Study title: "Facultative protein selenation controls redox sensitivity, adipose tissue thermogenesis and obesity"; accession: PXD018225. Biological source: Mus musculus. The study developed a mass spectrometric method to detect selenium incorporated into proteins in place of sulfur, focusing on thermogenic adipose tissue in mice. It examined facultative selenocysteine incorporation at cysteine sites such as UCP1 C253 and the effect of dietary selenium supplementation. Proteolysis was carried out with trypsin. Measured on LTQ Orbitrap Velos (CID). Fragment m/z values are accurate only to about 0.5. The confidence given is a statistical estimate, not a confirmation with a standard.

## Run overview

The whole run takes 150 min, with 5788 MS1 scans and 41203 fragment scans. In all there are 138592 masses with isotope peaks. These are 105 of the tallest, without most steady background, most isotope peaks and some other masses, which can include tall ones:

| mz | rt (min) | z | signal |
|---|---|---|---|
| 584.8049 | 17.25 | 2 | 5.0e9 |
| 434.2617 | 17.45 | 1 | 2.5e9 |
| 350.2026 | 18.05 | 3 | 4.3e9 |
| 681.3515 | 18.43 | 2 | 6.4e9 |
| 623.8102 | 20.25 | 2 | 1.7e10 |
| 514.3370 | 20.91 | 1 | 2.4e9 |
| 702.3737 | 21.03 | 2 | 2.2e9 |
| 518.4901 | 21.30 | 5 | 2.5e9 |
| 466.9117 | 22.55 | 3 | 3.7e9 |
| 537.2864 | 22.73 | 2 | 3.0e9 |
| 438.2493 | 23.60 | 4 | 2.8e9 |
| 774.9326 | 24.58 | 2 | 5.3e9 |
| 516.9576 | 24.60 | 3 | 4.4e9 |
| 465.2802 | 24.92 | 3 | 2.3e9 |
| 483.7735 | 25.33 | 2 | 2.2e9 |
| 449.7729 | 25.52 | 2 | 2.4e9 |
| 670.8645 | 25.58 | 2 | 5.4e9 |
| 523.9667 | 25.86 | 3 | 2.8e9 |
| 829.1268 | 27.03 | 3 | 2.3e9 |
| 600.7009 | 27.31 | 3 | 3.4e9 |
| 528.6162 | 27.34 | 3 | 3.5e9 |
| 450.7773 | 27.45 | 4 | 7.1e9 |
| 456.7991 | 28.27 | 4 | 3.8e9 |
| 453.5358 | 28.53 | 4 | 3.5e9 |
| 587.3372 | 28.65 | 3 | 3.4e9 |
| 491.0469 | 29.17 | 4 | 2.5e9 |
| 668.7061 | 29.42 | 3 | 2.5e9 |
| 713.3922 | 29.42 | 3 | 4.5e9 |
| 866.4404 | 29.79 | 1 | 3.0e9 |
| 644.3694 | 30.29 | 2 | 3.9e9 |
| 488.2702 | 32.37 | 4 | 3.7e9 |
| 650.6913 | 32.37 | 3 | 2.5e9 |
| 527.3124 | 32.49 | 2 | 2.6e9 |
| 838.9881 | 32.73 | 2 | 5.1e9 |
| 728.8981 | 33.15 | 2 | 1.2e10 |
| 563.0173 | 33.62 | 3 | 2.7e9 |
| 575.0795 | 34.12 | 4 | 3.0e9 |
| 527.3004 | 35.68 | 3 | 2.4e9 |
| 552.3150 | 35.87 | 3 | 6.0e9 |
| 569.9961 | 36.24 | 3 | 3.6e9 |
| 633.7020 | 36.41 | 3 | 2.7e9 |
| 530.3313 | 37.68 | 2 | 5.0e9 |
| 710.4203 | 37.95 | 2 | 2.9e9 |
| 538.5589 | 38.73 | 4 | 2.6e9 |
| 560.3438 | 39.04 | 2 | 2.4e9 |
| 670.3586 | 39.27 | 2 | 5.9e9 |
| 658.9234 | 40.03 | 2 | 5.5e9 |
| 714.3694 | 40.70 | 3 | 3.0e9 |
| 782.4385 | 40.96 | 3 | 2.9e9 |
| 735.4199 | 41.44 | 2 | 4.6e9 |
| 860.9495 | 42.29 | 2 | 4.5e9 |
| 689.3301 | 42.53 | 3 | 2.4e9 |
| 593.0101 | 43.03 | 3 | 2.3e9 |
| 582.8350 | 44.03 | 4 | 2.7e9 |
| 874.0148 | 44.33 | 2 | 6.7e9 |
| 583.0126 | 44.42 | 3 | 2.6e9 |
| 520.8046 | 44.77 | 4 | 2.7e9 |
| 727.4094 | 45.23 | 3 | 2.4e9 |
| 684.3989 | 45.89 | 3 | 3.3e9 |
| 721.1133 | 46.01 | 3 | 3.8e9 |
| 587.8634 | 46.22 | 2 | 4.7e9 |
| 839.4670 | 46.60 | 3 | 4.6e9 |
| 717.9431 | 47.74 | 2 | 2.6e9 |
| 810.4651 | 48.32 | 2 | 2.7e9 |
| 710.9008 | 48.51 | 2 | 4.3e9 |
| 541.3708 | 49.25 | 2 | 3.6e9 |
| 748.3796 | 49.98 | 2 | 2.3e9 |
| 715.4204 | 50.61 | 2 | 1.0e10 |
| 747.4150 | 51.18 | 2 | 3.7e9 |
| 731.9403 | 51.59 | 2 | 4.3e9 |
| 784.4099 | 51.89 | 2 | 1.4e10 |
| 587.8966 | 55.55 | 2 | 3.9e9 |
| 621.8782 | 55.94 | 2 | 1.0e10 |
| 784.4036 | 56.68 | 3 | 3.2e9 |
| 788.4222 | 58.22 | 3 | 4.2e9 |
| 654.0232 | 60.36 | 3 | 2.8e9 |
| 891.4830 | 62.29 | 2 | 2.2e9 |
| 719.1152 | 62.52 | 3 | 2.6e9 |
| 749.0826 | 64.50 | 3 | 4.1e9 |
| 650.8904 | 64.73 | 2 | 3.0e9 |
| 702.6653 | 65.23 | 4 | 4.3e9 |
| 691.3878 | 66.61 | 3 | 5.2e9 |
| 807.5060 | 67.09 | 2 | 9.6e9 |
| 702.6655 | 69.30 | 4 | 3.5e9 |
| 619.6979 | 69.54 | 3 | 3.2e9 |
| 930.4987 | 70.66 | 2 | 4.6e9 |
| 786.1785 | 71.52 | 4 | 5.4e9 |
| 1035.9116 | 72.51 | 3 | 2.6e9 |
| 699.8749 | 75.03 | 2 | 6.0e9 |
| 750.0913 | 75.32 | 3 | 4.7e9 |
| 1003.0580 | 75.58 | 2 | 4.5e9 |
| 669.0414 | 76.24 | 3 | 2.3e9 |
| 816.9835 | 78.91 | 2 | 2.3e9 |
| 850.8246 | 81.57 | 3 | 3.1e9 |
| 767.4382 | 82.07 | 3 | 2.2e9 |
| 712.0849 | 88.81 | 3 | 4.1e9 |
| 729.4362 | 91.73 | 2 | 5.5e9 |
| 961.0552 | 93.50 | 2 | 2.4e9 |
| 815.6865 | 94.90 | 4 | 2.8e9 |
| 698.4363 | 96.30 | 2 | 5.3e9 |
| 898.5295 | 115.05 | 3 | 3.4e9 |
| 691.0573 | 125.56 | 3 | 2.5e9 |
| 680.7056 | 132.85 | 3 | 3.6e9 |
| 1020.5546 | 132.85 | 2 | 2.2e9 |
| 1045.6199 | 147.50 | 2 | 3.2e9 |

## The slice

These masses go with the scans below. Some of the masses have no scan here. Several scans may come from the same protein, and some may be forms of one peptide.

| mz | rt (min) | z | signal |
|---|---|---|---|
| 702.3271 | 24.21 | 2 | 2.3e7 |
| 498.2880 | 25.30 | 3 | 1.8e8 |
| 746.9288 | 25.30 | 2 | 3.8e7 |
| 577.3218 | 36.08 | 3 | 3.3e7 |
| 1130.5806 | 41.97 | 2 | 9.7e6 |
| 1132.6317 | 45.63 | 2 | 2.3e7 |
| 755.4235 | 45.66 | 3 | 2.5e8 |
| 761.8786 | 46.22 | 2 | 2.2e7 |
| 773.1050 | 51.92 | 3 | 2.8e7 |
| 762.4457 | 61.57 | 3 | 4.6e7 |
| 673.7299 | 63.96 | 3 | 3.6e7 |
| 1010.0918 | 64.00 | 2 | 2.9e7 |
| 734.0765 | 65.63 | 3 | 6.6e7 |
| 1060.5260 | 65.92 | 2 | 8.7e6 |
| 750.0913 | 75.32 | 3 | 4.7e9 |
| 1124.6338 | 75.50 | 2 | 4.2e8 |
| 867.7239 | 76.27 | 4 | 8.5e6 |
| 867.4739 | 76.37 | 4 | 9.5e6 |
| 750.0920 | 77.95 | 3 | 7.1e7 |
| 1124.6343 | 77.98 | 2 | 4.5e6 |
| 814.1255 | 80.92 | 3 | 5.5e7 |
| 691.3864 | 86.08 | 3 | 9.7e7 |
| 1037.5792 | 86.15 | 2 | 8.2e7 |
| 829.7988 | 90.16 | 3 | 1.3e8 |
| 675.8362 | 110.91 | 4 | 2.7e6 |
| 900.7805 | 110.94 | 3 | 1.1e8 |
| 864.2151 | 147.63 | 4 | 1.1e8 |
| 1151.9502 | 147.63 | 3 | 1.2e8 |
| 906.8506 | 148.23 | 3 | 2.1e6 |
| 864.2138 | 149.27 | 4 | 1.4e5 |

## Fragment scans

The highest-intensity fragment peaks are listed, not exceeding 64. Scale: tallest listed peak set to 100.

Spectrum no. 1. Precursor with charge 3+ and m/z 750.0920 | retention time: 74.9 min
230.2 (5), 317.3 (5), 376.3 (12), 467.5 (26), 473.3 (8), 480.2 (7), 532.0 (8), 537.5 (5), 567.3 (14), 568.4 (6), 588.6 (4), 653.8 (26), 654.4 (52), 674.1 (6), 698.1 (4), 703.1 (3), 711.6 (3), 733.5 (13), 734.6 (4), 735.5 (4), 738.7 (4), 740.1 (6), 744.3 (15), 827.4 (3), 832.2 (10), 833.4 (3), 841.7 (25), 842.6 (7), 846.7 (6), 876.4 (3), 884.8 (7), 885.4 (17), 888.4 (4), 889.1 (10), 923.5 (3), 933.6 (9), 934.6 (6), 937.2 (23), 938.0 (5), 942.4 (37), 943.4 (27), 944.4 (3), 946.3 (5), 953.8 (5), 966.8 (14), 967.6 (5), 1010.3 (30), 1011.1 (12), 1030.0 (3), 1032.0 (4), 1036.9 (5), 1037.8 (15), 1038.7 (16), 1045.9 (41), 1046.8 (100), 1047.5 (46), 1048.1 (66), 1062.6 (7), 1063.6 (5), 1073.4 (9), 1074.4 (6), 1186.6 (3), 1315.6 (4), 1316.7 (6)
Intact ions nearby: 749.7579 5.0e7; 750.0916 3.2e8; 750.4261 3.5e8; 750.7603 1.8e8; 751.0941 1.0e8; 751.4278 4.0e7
Fragment assignments: y1 (376.3); y2 (733.5); y3 (846.7); y4 (933.6); y4 2+ (467.5); y5 (1062.6); y5 2+ (532.0); y6 2+ (588.6); y7 2+ (653.8); y8 2+ (711.6); y10 2+ (841.7); y11 2+ (885.4); y12 2+ (966.8); b1 (317.3); b2 (480.2); b3 (567.3); b5 (827.4); b6 (942.4); b7 (1073.4); b8 (1186.6); b9 (1315.6); b12 2+ (937.2); p-H2O 3+ (744.3); b3 isotope (568.4); y2 isotope (734.6); y4 isotope (934.6); b6 isotope (943.4); y5 isotope (1063.6); b7 isotope (1074.4)
Best hit: (tmt)-SYSPYDMLESIK(tmt)K(tmt)
Conf.: very high, 99%
Alternative assignments: n/a
Source protein: Annexin A2 (Anxa2, P07356)

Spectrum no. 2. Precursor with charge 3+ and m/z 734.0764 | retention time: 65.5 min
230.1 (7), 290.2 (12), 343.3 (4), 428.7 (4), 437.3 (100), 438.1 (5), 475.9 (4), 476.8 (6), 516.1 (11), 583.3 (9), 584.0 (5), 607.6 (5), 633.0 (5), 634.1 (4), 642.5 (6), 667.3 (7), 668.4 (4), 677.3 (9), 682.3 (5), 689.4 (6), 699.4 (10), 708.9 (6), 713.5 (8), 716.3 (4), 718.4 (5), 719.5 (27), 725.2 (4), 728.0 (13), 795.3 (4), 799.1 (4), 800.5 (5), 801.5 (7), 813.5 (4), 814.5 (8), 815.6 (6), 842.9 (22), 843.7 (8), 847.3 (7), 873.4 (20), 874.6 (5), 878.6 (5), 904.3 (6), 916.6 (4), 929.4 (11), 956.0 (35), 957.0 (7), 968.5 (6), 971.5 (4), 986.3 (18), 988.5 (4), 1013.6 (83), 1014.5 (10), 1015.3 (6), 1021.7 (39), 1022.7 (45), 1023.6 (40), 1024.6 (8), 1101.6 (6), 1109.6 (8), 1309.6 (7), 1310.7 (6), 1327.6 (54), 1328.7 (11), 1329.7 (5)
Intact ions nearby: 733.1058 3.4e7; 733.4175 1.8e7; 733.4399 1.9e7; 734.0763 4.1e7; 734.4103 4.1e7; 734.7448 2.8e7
Fragment assignments: y2 (290.2); y4 (516.1); y5 (873.4); y5 2+ (437.3); y6 (988.5); y7 (1101.6); y14 2+ (929.4); b1 (343.3); b4 (713.5); b5 (814.5); b7 (986.3); b10 (1327.6); b11 2+ (842.9); b13 2+ (956.0); b14 2+ (1013.6); y6-NH3 (971.5); b7-H2O (968.5); b10-H2O (1309.6); p-H2O 3+ (728.0); y5 isotope (874.6); b10-H2O isotope (1310.7); b10 isotope (1328.7)
Best hit: (tmt)-LC(nem)AATATILDK(tmt)PEDR
Conf.: very high, 99%
Alternative assignments: n/a
Source protein: D-dopachrome decarboxylase (Ddt, O35215)

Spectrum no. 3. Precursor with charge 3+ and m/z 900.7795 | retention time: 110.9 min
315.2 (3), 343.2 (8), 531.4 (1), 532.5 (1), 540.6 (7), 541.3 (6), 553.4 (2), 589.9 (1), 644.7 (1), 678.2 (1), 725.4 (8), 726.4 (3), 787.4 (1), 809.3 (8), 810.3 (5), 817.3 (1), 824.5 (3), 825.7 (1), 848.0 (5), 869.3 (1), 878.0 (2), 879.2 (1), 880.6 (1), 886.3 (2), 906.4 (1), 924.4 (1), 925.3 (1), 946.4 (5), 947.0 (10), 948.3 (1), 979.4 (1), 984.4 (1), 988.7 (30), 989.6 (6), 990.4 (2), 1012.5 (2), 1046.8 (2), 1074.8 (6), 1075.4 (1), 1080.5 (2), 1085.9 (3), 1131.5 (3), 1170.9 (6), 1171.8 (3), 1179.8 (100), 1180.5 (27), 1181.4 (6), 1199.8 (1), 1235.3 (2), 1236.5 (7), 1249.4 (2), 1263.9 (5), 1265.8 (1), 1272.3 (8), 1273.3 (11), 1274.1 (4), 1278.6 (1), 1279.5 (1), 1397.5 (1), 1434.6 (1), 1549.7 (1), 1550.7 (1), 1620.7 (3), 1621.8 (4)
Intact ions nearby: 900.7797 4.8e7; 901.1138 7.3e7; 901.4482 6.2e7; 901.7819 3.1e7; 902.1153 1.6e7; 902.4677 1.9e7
Fragment assignments: y6 (809.3); y8 (1080.5); y8 2+ (540.6); y16 2+ (988.7); y18 2+ (1074.8); y20 2+ (1179.8); b1 (343.2); b5 (725.4); b6 (824.5); b13 (1620.7); b15 2+ (946.4); b16 2+ (1012.5); b20 2+ (1263.9); a1 (315.2); b5 isotope (726.4)
Best hit: (tmt)-LPIGDVATQYFADRDMFC(nem)AGR
Conf.: very high, 99%
Alternative assignments: n/a
Source protein: T-complex protein 1 subunit eta (Cct7, P80313)

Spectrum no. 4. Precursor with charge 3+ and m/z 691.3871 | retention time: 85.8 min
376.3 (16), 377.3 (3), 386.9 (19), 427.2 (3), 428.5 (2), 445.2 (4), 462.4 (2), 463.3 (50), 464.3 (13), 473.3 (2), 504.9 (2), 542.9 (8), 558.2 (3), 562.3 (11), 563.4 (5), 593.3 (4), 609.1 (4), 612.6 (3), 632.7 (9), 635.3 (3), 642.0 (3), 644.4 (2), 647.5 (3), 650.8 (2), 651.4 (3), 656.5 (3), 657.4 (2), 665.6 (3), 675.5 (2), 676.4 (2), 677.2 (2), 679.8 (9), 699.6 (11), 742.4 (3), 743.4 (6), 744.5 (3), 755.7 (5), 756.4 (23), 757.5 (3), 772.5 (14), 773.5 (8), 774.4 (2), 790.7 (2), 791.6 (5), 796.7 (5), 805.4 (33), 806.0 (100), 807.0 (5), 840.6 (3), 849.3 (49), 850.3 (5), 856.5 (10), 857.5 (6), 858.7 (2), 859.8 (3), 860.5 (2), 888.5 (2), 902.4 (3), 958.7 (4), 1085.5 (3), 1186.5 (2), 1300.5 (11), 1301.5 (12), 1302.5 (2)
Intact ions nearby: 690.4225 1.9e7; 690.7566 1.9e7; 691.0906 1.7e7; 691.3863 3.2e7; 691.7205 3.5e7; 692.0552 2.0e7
Fragment assignments: y1 (376.3); y2 (463.3); y3 (562.3); y4 (675.5); y5 (772.5); y5 2+ (386.9); b4 (644.4); b5 (743.4); b6 (856.5); b7 2+ (542.9); b8 2+ (593.3); b9 (1300.5); b9 2+ (650.8); b10 2+ (699.6); b12 2+ (805.4); b13 2+ (849.3); y2-H2O (445.2); y1 isotope (377.3); y2 isotope (464.3); y3 isotope (563.4); b5 isotope (744.5); y5 isotope (773.5)
Best hit: (tmt)-EVGEVLC(nem)TDPLVSK(tmt)
Conf.: very high, 99%
Alternative assignments: n/a
Source protein: Succinate-semialdehyde dehydrogenase, mitochondrial (Aldh5a1, Q8BWF0)

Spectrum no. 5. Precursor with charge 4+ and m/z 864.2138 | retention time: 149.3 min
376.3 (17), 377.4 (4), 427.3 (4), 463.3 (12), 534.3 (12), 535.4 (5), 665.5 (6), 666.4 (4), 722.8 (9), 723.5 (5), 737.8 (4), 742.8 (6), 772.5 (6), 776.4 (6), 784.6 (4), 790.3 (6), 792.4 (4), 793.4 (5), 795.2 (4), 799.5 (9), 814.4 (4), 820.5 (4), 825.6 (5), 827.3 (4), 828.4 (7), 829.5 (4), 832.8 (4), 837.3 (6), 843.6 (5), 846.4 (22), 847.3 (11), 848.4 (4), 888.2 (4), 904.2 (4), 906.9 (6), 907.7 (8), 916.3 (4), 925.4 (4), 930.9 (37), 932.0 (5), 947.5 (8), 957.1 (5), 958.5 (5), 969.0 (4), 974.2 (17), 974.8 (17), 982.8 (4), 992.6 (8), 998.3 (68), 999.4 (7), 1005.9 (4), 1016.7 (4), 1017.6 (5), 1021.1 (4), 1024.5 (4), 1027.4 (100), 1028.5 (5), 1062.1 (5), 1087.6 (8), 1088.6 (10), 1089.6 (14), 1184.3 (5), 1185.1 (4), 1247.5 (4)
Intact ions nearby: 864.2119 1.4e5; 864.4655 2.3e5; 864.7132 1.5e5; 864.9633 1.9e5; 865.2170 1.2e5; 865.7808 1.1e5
Fragment assignments: y1 (376.3); y2 (463.3); y3 (534.3); y4 (665.5); y6 (793.4); y19 2+ (1062.1); y21 2+ (1184.3); b6 (846.4); b9 (1087.6); y1 isotope (377.4); y3 isotope (535.4); b6 isotope (847.3)
Best hit: (tmt)-VSMELGGLAPFIVFDSANVDQAVAGAMASK(tmt)
Conf.: high, 90%
Alternative assignments: n/a
Source protein: Succinate-semialdehyde dehydrogenase, mitochondrial (Aldh5a1, Q8BWF0)

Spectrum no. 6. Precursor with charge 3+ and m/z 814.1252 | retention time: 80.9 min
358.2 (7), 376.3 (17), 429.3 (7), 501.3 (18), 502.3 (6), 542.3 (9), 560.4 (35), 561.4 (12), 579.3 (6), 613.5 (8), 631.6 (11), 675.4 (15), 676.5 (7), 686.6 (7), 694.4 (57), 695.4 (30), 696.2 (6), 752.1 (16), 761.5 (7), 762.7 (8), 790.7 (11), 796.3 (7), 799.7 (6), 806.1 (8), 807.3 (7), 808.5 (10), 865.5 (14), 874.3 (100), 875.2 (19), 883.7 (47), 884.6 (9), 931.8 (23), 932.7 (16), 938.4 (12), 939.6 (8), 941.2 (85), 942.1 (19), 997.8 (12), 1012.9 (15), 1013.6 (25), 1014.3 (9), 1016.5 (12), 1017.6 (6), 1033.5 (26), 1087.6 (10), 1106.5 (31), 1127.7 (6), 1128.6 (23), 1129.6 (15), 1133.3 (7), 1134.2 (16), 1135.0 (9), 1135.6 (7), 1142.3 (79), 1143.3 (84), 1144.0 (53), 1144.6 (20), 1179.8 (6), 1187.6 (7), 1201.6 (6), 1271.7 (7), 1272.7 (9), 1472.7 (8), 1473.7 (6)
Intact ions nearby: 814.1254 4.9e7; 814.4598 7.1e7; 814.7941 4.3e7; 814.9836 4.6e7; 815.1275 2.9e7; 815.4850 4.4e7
Fragment assignments: y1 (376.3); y3 (560.4); y4 (675.4); y5 (790.7); y7 2+ (631.6); y9 2+ (752.1); y11 2+ (874.3); y12 2+ (931.8); y13 2+ (1012.9); b2 (579.3); b3 (694.4); b4 (807.3); b5 (938.4); b7 (1179.8); b10 2+ (883.7); b11 2+ (941.2); b12 2+ (997.8); y1-H2O (358.2); y2-H2O (429.3); y3-H2O (542.3); y8-H2O 2+ (686.6); b6-H2O or b13 2+ (1033.5); y3 isotope (561.4); y4 isotope (676.5); b5 isotope (939.6)
Best hit: (tmt)-WYDLMIQNK(tmt)DDLAK(tmt)
Conf.: very high, 99%
Alternative assignments: n/a
Source protein: Succinate-semialdehyde dehydrogenase, mitochondrial (Aldh5a1, Q8BWF0)

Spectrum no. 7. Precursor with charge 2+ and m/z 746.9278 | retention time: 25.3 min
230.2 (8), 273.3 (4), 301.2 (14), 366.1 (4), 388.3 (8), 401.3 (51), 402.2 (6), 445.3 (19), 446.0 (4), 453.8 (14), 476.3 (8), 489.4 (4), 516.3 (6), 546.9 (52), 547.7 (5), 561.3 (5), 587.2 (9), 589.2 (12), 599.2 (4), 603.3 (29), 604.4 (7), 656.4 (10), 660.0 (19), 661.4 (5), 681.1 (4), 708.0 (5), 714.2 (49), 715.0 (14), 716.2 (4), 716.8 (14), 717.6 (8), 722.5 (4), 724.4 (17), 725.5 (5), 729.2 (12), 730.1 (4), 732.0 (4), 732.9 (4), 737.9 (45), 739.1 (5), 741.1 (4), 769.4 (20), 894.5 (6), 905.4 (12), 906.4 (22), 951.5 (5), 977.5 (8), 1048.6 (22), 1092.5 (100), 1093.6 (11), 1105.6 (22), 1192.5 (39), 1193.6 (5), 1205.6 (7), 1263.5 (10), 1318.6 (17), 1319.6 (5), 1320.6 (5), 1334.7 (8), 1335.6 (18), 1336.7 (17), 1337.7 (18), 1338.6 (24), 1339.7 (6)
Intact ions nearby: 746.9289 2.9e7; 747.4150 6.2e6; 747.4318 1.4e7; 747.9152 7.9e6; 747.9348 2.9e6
Fragment assignments: y3 (401.3); y4 (516.3); y5 (587.2); y6 (724.4); y8 (894.5); y9 (951.5); y9 2+ (476.3); y10 (1048.6); y11 (1105.6); y12 (1192.5); b1 (301.2); b2 (388.3); b3 (445.3); b5 (599.2); b6 (656.4); b7 (769.4); b8 (906.4); b8 2+ (453.8); b9 (977.5); b10 (1092.5); b10 2+ (546.9); b11 (1205.6); b11 2+ (603.3); b12 (1318.6); b12 2+ (660.0); a1 (273.3); p-H2O 2+ (737.9); y3 isotope (402.2); y6 isotope (725.5); b10 isotope (1093.6); y12 isotope (1193.6); b12 isotope (1319.6)
Best hit: (tmt)-ASGPGGLHADLLR
Conf.: very high, 99%
Alternative assignments: n/a
Source protein: Succinate-semialdehyde dehydrogenase, mitochondrial (Aldh5a1, Q8BWF0)

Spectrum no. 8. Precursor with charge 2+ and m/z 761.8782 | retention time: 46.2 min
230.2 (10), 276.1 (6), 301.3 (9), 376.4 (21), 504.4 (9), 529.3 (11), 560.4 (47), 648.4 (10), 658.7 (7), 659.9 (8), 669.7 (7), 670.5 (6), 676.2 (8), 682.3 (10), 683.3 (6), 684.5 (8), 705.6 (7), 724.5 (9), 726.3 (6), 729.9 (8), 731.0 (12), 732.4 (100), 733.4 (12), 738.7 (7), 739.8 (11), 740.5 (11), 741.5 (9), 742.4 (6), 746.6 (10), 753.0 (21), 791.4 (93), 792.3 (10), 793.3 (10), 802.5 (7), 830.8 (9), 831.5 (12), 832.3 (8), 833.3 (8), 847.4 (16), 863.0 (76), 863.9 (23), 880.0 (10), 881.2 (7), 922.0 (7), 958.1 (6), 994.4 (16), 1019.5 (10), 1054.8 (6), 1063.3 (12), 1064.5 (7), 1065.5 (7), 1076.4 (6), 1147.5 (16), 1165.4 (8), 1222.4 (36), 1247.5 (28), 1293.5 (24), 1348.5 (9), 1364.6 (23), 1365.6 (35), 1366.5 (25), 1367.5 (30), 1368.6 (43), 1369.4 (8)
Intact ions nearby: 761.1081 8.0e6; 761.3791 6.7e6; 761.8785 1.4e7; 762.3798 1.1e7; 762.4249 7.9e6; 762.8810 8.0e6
Fragment assignments: y1 (376.4); y3 (504.4); y4 (732.4); y5 (847.4); y6 (994.4); y7 (1222.4); b1 (301.3); b2 (529.3); b3 (676.2); b4 (791.4); b5 (1019.5); b6 (1076.4); b7 (1147.5); a3 (648.4); p-H2O 2+ (753.0); y4 isotope (733.4); b4 isotope (792.3)
Best hit: (tmt)-AC(nem)FDC(nem)GAK(tmt)
Conf.: very high, 99%
Alternative assignments: n/a
Source protein: ADP-ribosylation factor GTPase-activating protein 2 (Arfgap2, Q99K28)

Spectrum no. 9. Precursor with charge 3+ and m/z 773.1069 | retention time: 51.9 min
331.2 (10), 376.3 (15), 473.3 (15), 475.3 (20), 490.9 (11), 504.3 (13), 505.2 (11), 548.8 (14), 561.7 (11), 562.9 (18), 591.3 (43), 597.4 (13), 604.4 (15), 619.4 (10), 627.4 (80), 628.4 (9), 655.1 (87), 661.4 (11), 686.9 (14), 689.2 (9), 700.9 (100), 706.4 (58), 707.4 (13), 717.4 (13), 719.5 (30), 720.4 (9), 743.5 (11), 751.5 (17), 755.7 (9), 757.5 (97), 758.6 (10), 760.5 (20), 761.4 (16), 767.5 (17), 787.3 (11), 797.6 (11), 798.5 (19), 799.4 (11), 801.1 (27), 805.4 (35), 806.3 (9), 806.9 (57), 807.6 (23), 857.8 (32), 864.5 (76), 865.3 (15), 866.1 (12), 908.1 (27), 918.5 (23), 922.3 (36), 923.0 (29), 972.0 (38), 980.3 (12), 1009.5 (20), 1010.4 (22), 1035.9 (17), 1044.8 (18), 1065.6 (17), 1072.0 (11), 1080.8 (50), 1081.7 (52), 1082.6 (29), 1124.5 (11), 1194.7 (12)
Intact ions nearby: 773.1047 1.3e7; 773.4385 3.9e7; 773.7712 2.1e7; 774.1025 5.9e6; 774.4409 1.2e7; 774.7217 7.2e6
Fragment assignments: y1 (376.3); y2 (475.3); y3 (604.4); y4 (717.4); y6 (1009.5); y7 (1124.5); y7 2+ (562.9); y8 2+ (619.4); y11 2+ (908.1); y13 2+ (980.3); b6 (1080.8); b7 2+ (597.4); b8 2+ (655.1); b9 2+ (719.5); b10 2+ (801.1); b11 2+ (857.8); b12 2+ (922.3); b13 2+ (972.0); a1 (331.2)
Best hit: (tmt)-EGSK(tmt)YGIDEYLEVK(tmt)
Conf.: very high, 99%
Alternative assignments: n/a
Source protein: Succinate-semialdehyde dehydrogenase, mitochondrial (Aldh5a1, Q8BWF0)

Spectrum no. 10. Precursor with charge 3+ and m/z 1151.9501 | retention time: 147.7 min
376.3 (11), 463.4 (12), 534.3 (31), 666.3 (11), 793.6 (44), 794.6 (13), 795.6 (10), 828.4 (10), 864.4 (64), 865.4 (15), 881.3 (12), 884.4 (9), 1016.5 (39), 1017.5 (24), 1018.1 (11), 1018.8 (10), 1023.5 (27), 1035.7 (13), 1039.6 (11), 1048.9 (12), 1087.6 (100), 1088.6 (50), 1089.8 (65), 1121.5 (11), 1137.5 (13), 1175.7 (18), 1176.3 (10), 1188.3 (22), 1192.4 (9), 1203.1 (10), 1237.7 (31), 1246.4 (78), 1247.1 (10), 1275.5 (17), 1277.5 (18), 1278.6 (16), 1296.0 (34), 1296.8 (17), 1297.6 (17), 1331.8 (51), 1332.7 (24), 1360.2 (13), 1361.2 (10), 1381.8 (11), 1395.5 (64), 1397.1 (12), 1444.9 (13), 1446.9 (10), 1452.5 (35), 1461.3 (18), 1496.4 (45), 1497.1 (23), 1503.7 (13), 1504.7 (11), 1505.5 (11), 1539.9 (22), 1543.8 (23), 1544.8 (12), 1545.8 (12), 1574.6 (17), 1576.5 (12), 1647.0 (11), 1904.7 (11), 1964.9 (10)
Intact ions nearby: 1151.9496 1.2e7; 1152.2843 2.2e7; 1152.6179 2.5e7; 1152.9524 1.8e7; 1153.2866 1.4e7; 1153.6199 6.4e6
The same neutral mass as scan 5, in a different charge state, but 2 min earlier. Recurring here: that scan's b9, y1, y2, y3 and y6.
Fragment assignments: y1 (376.3); y2 (463.4); y3 (534.3); y6 (793.6); y7 (864.4); y11 (1277.5); b8 (1016.5); b9 (1087.6); b12 (1444.9); b13 (1543.8); b18 2+ (1039.6); b22 2+ (1246.4); b23 2+ (1296.0); b25 2+ (1360.2); b26 2+ (1395.5); b28 2+ (1496.4); b29 2+ (1539.9); b6-H2O (828.4); b20-H2O 2+ (1137.5); y6 isotope (794.6); y7 isotope (865.4); b8 isotope (1017.5); b9 isotope (1088.6); y11 isotope (1278.6); b13 isotope (1544.8)
Best hit: (tmt)-VSMELGGLAPFIVFDSANVDQAVAGAMASK(tmt)
Conf.: high, 90%
Alternative assignments: n/a
Source protein: Succinate-semialdehyde dehydrogenase, mitochondrial (Aldh5a1, Q8BWF0)

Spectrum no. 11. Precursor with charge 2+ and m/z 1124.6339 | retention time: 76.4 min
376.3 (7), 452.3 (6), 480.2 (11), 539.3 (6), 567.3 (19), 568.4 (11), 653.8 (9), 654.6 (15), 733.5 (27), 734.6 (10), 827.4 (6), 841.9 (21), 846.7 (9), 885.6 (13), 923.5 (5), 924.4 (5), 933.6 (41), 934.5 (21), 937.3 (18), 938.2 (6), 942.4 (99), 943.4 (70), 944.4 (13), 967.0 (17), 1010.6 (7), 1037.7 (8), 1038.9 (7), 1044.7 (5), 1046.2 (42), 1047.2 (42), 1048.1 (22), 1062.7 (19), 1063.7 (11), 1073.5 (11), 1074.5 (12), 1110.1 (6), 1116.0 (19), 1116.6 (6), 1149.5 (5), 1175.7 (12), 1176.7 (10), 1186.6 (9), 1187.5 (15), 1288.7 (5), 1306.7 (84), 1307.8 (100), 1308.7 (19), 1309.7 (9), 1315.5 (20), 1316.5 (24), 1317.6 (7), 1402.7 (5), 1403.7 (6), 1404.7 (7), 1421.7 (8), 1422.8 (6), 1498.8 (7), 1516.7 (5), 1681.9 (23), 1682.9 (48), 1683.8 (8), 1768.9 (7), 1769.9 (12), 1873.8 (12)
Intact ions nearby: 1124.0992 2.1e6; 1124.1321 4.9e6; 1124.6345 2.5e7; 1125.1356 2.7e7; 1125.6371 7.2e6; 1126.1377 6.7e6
The same neutral mass as scan 1, in a different charge state, but 2 min later. Recurring here: that scan's b9, y1, y2, y3, y4, y5, y7 2+ and y12 2+.
Fragment assignments: y1 (376.3); y2 (733.5); y3 (846.7); y4 (933.6); y5 (1062.7); y6 (1175.7); y7 (1306.7); y7 2+ (653.8); y8 (1421.7); y10 (1681.9); y11 (1768.9); y12 2+ (967.0); b2 (480.2); b3 (567.3); b5 (827.4); b6 (942.4); b7 (1073.5); b8 (1186.6); b9 (1315.5); b10 (1402.7); y5-H2O (1044.7); y7-H2O (1288.7); y8-H2O (1403.7); y8-NH3 (1404.7); b6-H2O (924.4); b11-NH3 (1498.8); a2 (452.3); a3 (539.3); y2 isotope (734.6); y4 isotope (934.5); b6 isotope (943.4); y5 isotope (1063.7); y6 isotope (1176.7); y8 isotope (1422.8)
Best hit: (tmt)-SYSPYDMLESIK(tmt)K(tmt)
Conf.: very high, 99%
Alternative assignments: n/a
Source protein: Annexin A2 (Anxa2, P07356)

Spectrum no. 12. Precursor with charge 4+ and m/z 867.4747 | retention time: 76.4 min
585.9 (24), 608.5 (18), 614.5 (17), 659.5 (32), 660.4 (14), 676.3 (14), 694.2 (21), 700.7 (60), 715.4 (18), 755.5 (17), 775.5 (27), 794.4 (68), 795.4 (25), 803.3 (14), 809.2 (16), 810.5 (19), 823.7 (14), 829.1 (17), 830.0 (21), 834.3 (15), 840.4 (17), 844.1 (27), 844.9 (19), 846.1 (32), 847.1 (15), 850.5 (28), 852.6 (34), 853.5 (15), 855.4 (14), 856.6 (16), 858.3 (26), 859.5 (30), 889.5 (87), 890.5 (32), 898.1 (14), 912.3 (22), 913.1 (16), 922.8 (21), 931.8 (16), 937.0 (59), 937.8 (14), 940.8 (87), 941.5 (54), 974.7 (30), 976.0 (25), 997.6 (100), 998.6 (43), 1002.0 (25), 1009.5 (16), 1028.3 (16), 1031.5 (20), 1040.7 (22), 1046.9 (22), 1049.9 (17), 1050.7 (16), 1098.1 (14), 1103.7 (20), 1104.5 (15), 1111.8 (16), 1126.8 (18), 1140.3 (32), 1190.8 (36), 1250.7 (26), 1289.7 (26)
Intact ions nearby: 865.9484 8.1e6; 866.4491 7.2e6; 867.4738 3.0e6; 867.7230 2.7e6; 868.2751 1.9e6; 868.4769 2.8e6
Fragment assignments: y4 (659.5); y14 2+ (844.1); y17 2+ (997.6); y19 2+ (1111.8); y20 2+ (1140.3); y21 2+ (1190.8); y23 2+ (1289.7); b4 (676.3); b5 (775.5); b6 (889.5); b16 2+ (940.8); b17 2+ (976.0); b18 2+ (1040.7); b20 2+ (1126.8); b25 3+ (937.0); y21 3+ or y13 2+ (794.4); y4 isotope (660.4); b6 isotope (890.5)
Best hit: (tmt)-TFPTVNPTTGEVIGHVAEGDRADVDLAVK(tmt)
Conf.: very high, 99%
Alternative assignments: n/a
Source protein: Aldehyde dehydrogenase X, mitochondrial (Aldh1b1, Q9CZS1)

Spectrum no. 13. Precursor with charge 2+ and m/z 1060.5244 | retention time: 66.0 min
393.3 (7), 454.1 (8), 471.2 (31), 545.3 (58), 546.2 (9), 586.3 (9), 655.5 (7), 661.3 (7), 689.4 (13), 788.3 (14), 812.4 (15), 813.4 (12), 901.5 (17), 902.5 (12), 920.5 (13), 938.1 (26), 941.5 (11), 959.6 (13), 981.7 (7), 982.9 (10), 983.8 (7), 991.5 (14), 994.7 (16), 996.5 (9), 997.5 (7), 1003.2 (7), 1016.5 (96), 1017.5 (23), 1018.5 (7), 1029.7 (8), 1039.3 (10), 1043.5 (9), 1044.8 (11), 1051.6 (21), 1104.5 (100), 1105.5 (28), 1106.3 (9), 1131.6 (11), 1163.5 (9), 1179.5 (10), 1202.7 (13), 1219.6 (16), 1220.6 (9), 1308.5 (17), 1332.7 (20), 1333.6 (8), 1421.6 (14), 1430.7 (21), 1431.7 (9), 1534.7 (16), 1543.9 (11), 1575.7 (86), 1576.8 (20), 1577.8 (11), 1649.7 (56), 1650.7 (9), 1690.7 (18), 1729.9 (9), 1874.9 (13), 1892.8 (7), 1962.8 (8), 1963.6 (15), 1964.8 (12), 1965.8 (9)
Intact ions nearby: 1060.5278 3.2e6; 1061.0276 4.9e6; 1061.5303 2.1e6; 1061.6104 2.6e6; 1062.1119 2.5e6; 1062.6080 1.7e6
Fragment assignments: no ion series assigned
Best hit: none found

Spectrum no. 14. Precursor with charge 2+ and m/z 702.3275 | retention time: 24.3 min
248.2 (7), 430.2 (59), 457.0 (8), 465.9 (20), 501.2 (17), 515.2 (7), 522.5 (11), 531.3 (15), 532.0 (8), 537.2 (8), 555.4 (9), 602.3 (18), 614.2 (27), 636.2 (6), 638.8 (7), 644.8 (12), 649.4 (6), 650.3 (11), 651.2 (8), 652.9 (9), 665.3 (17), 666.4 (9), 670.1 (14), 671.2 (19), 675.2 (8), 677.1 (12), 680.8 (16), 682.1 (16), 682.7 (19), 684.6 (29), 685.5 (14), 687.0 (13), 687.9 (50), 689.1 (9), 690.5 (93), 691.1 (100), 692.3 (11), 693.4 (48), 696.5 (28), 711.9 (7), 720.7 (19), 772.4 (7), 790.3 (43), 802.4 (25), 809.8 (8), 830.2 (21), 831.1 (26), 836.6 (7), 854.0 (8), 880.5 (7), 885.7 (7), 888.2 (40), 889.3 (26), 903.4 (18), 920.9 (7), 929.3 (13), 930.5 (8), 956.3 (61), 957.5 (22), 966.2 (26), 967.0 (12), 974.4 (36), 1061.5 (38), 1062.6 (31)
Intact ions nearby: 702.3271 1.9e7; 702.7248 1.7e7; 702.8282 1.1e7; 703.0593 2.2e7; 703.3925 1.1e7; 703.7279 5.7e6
Fragment assignments: y4 (430.2); y5 (501.2); y6 (602.3); y8 (790.3); b4 (515.2); b5 (614.2); b6 (671.2); b7 (802.4); b8 (903.4); b9 (974.4); y8-H2O (772.4); b9-H2O (956.3); p-H2O 2+ (693.4); b9-H2O isotope (957.5)
Best hit: C(nem)ASQVGMTAPGTR
Conf.: very high, 99%
Alternative assignments: n/a
Source protein: Calponin-2 (Cnn2, Q08093)

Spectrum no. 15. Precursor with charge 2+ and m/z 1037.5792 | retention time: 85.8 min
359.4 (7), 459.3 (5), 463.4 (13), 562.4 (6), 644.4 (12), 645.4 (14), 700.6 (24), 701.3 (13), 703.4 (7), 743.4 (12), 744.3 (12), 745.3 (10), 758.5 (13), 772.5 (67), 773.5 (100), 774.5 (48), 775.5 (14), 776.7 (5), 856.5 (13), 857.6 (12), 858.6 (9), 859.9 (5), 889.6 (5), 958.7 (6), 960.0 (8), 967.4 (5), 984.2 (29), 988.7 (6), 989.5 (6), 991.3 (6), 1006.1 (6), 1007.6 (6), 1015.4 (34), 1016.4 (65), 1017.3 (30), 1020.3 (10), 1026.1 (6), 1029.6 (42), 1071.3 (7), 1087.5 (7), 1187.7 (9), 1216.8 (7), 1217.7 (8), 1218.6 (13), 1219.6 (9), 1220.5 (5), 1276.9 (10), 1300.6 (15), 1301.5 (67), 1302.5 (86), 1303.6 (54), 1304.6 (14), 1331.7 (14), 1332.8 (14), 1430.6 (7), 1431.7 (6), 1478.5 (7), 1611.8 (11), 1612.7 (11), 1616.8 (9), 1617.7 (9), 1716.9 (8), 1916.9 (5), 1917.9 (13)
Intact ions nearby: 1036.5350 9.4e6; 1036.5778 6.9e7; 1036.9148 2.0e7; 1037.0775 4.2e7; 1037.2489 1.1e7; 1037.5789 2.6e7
Fragment assignments: y2 (463.4); y3 (562.4); y5 (772.5); y7 (988.7); y8 (1216.8); b4 (644.4); b5 (743.4); b6 (856.5); b9 (1300.6)
Best hit: (tmt)-EVGEVLC(nem)TDPLVSK(tmt) selected as M+2
Conf.: high, 90%
Alternative assignments: n/a
Source protein: Succinate-semialdehyde dehydrogenase, mitochondrial (Aldh5a1, Q8BWF0)

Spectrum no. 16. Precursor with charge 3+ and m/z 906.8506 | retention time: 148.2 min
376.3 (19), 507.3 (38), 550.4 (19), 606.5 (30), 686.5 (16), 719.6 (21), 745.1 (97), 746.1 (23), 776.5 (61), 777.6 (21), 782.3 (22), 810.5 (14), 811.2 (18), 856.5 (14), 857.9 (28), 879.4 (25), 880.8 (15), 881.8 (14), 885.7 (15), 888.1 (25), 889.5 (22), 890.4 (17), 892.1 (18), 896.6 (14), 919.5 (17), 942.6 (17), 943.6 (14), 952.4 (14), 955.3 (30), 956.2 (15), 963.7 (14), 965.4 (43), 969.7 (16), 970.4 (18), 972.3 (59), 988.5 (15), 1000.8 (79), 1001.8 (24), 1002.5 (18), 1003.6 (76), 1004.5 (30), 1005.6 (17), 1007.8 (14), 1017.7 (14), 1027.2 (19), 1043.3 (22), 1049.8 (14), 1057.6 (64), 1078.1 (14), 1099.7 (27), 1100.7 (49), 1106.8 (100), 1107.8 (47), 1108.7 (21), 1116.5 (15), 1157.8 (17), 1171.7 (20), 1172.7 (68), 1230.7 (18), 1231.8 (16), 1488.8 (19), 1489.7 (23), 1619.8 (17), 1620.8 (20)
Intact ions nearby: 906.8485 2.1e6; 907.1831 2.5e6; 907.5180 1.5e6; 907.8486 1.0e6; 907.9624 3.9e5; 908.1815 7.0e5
Fragment assignments: y1 (376.3); y2 (507.3); y3 (606.5); y4 (719.6); y5 (776.5); y6 (889.5); y7 (1002.5); y8 (1099.7); y8 2+ (550.4); y9 (1230.7); b8 (1003.6); b10 (1171.7); b13 (1488.8); b13 2+ (745.1); b14 (1619.8); b17 2+ (972.3); b20 2+ (1106.8); b12-H2O 2+ (686.5); b9 or y19 2+ (1100.7); y5 isotope (777.6); b8 isotope (1004.5); y9 isotope (1231.8); b14 isotope (1620.8)
Best hit: (tmt)-MSANSGLLPASMVMPLLGLVMK(tmt)
Conf.: very high, 99%
Alternative assignments: n/a
Source protein: Dolichol kinase (Dolk, Q8R2Y3)

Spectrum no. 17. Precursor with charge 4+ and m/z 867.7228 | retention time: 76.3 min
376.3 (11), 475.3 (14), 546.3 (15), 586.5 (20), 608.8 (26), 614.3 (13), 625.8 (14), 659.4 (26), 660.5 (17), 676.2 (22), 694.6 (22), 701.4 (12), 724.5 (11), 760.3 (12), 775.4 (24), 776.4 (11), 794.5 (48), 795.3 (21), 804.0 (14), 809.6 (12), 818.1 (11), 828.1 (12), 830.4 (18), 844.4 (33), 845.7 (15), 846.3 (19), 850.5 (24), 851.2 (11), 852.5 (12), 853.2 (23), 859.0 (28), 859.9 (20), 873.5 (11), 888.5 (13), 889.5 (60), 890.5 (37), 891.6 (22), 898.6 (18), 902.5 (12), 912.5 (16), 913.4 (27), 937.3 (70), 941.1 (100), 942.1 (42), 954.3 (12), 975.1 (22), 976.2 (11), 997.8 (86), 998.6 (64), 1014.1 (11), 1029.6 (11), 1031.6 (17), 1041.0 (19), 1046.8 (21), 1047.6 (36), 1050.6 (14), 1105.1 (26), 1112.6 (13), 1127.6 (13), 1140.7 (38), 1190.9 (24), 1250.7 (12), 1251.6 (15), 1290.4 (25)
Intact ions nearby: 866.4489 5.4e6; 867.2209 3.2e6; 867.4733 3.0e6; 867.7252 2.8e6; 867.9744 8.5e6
Fragment assignments: y1 (376.3); y2 (475.3); y3 (546.3); y4 (659.4); y6 (873.5); y11 2+ (694.6); y14 2+ (844.4); y15 2+ (912.5); y21 2+ (1190.9); b4 (676.2); b5 (775.4); b18 2+ (1041.0); b25 3+ (937.3); y16 2+ or b16 2+ (941.1); y17 2+ or y27 3+ (997.8); b5 isotope (776.4)
Best hit: (tmt)-TFPTVN(deam)PTTGEVIGHVAEGDRADVDLAVK(tmt)
Conf.: low, 40%
Alternative assignments: (tmt)-TFPTVNPTTGEVIGHVAEGDRADVDLAVK(tmt) selected as M+1 (very low, 10%); something else (low, 50%)
A deamidated peptide is hard to tell from a heavier isotope of the unmodified one.
Source protein: Aldehyde dehydrogenase X, mitochondrial (Aldh1b1, Q9CZS1), if the peptide is right

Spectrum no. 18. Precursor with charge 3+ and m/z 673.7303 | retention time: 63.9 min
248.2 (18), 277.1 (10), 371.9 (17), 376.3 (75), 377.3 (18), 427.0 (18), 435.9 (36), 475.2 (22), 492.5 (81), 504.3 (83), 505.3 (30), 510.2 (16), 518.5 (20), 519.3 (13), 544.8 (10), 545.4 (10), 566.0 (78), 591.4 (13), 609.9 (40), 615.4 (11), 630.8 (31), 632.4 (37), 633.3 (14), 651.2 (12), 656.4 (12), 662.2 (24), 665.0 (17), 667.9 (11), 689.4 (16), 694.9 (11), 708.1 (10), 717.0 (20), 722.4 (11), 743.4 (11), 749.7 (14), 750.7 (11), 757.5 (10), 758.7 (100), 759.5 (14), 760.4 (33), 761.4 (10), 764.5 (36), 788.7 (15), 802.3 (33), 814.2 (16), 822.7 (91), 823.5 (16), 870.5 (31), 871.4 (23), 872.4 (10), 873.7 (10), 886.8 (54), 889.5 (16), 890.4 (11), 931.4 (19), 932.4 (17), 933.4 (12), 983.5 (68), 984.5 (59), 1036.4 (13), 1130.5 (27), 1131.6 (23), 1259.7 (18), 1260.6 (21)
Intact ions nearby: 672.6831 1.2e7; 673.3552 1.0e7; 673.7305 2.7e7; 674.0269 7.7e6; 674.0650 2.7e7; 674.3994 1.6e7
Fragment assignments: y1 (376.3); y2 (504.3); y3 (632.4); y4 (760.4); y5 (889.5); y6 (1036.4); b4 (656.4); b5 (757.5); b6 (870.5); b6 2+ (435.9); b7 (983.5); b7 2+ (492.5); b8 (1130.5); b8 2+ (566.0); b9 (1259.7); b9 2+ (630.8); b11 2+ (758.7); b12 2+ (822.7); y3-NH3 (615.4); y4-NH3 (743.4); p-H2O 3+ (667.9); y1 isotope (377.3); y2 isotope (505.3); y3 isotope (633.3); y4 isotope (761.4); y5 isotope (890.4); b8 isotope (1131.6)
Best hit: (tmt)-QALNTLLFEQQQK(tmt)
Conf.: very high, 99%
Alternative assignments: n/a
Source protein: Solute carrier family 38 member 10 (Slc38a10, Q5I012)

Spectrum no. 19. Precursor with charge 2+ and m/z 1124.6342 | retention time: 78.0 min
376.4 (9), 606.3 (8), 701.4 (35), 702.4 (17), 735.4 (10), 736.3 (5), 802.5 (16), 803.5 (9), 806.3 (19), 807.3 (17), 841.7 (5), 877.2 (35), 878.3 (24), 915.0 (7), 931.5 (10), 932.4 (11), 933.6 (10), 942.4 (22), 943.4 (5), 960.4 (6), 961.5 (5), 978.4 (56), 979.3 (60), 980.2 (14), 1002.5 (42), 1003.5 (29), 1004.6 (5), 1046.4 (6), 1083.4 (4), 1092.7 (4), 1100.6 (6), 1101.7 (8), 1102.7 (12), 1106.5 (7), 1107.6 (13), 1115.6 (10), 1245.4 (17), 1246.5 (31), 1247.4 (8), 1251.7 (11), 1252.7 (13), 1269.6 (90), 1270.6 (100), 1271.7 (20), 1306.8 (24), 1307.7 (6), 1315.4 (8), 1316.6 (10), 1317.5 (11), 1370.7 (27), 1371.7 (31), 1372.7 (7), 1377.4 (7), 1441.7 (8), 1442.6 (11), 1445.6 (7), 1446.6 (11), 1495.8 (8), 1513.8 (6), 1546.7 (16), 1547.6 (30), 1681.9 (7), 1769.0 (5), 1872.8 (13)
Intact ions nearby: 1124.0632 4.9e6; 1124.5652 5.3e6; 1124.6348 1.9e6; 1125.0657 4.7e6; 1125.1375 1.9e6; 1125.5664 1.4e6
Same neutral mass as scan 1, at another charge, but 3 min later. The peaks in common include that scan's b6, b9, y1 and y10 2+.
Fragment assignments: y1 (376.4); y7 (1306.8); y10 (1681.9); y10 2+ (841.7); y11 (1769.0); b6 (942.4); b9 (1315.4); b12 (1872.8); p-H2O 2+ (1115.6); b6 isotope (943.4); y7 isotope (1307.7)
Best hit: (tmt)-SYSPYDMLESIK(tmt)K(tmt)
Conf.: high, 90%
Alternative assignments: n/a
Source protein: Annexin A2 (Anxa2, P07356)

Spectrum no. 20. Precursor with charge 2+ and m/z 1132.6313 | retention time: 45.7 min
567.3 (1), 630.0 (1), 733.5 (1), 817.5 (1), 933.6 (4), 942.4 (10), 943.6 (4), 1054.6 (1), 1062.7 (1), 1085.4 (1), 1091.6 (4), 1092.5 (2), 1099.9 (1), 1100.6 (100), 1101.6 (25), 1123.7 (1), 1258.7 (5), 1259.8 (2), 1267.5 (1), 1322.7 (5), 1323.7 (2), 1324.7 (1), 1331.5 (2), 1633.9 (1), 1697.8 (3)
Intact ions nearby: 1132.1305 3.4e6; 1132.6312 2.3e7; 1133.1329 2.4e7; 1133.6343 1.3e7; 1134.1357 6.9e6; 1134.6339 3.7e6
Against scan 1, this peptide measures about 15.99 Da heavier. Shared peaks include scan 1's b6, y2, y4 and y5. Moved by the same mass: scan 1's b9 to 1331.5.
Fragment assignments: y2 (733.5); y4 (933.6); y5 (1062.7); y7 (1322.7); y10 (1697.8); b6 (942.4); b9 (1331.5); b6 isotope (943.6); y7 isotope (1323.7)
Best hit: (tmt)-SYSPYDM(ox)LESIK(tmt)K(tmt)
Conf.: high, 90%
Alternative assignments: n/a
Source protein: Annexin A2 (Anxa2, P07356)

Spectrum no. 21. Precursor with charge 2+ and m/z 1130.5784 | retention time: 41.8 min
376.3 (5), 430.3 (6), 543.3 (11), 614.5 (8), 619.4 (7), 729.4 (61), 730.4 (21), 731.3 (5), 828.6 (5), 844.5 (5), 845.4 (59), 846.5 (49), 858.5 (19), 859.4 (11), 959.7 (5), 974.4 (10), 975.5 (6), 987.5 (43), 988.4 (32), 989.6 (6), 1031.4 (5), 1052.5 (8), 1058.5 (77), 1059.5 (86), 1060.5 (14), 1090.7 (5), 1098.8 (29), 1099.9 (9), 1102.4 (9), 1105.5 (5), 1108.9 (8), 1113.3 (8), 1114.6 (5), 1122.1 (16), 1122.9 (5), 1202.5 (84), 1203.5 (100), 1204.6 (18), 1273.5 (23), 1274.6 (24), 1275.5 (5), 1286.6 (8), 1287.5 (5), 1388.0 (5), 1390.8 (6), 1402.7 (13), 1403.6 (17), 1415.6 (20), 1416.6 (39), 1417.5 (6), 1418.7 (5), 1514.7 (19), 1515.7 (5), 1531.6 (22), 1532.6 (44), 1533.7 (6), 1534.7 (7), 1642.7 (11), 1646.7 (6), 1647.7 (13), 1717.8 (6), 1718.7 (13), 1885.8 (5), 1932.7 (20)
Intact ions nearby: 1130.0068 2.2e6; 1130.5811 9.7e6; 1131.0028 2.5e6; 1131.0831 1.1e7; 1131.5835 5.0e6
Fragment assignments: y1 (376.3); y3 (619.4); y5 (845.4); y6 (974.4); y7 (1105.5); y8 (1202.5); y9 (1273.5); y10 (1402.7); y11 (1531.6); y12 (1646.7); y13 (1717.8); b2 (430.3); b3 (543.3); b4 (614.5); b5 (729.4); b6 (858.5); b7 (987.5); b8 (1058.5); b10 (1286.6); b11 (1415.6); y11-NH3 (1514.7); b5 isotope (730.4); y6 isotope (975.5); b7 isotope (988.4); b10 isotope (1287.5); y11-NH3 isotope (1515.7)
Best hit: (tmt)-VTLADEEAPMEPENEK(tmt)
Conf.: very high, 99%
Alternative assignments: n/a
Source protein: Scaffold attachment factor B2 (Safb2, Q80YR5)

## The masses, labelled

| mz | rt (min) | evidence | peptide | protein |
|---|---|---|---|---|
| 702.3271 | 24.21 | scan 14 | C(nem)ASQVGMTAPGTR | Cnn2 |
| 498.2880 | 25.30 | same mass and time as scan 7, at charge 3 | (tmt)-ASGPGGLHADLLR | Aldh5a1 |
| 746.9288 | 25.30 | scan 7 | (tmt)-ASGPGGLHADLLR | Aldh5a1 |
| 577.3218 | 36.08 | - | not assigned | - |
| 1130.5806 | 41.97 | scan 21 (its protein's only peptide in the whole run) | (tmt)-VTLADEEAPMEPENEK(tmt) | Safb2 (rests on one peptide) |
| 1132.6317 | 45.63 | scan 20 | (tmt)-SYSPYDM(ox)LESIK(tmt)K(tmt) | Anxa2 |
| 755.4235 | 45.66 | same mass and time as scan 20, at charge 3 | (tmt)-SYSPYDM(ox)LESIK(tmt)K(tmt) | Anxa2 |
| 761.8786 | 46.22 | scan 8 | (tmt)-AC(nem)FDC(nem)GAK(tmt) | Arfgap2 |
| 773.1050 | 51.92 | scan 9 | (tmt)-EGSK(tmt)YGIDEYLEVK(tmt) | Aldh5a1 |
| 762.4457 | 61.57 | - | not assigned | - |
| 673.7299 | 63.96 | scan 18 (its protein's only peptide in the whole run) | (tmt)-QALNTLLFEQQQK(tmt) | Slc38a10 (rests on one peptide) |
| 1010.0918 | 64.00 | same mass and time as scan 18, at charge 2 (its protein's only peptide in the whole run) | (tmt)-QALNTLLFEQQQK(tmt) | Slc38a10 (rests on one peptide) |
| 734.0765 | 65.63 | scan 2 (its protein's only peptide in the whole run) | (tmt)-LC(nem)AATATILDK(tmt)PEDR | Ddt (rests on one peptide) |
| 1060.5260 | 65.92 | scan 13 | not assigned | - |
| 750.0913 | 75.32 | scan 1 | (tmt)-SYSPYDMLESIK(tmt)K(tmt) | Anxa2 |
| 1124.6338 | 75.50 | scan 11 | (tmt)-SYSPYDMLESIK(tmt)K(tmt) | Anxa2 |
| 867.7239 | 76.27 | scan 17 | (tmt)-TFPTVN(deam)PTTGEVIGHVAEGDRADVDLAVK(tmt) (only a guess) | Aldh1b1, if the peptide is right |
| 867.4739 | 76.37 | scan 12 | (tmt)-TFPTVNPTTGEVIGHVAEGDRADVDLAVK(tmt) | Aldh1b1 |
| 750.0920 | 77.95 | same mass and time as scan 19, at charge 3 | (tmt)-SYSPYDMLESIK(tmt)K(tmt) | Anxa2 |
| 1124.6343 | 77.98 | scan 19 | (tmt)-SYSPYDMLESIK(tmt)K(tmt) | Anxa2 |
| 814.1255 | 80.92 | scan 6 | (tmt)-WYDLMIQNK(tmt)DDLAK(tmt) | Aldh5a1 |
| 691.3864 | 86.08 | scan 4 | (tmt)-EVGEVLC(nem)TDPLVSK(tmt) | Aldh5a1 |
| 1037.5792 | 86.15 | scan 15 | (tmt)-EVGEVLC(nem)TDPLVSK(tmt) selected as M+2 | Aldh5a1 |
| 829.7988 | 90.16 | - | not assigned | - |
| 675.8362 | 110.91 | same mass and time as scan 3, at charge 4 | (tmt)-LPIGDVATQYFADRDMFC(nem)AGR | Cct7 |
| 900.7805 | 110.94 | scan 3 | (tmt)-LPIGDVATQYFADRDMFC(nem)AGR | Cct7 |
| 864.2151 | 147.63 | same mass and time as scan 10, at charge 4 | (tmt)-VSMELGGLAPFIVFDSANVDQAVAGAMASK(tmt) | Aldh5a1 |
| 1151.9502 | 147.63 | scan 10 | (tmt)-VSMELGGLAPFIVFDSANVDQAVAGAMASK(tmt) | Aldh5a1 |
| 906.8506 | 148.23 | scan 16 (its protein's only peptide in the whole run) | (tmt)-MSANSGLLPASMVMPLLGLVMK(tmt) | Dolk (rests on one peptide) |
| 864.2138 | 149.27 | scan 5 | (tmt)-VSMELGGLAPFIVFDSANVDQAVAGAMASK(tmt) | Aldh5a1 |

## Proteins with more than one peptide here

- Scans 4, 5, 6, 7, 9, 10 and 15: 5 peptides of Succinate-semialdehyde dehydrogenase, mitochondrial (Aldh5a1, Q8BWF0). These scans cover residues 36-48, 115-128, 254-267, 291-320 and 503-516 of its 523 residues.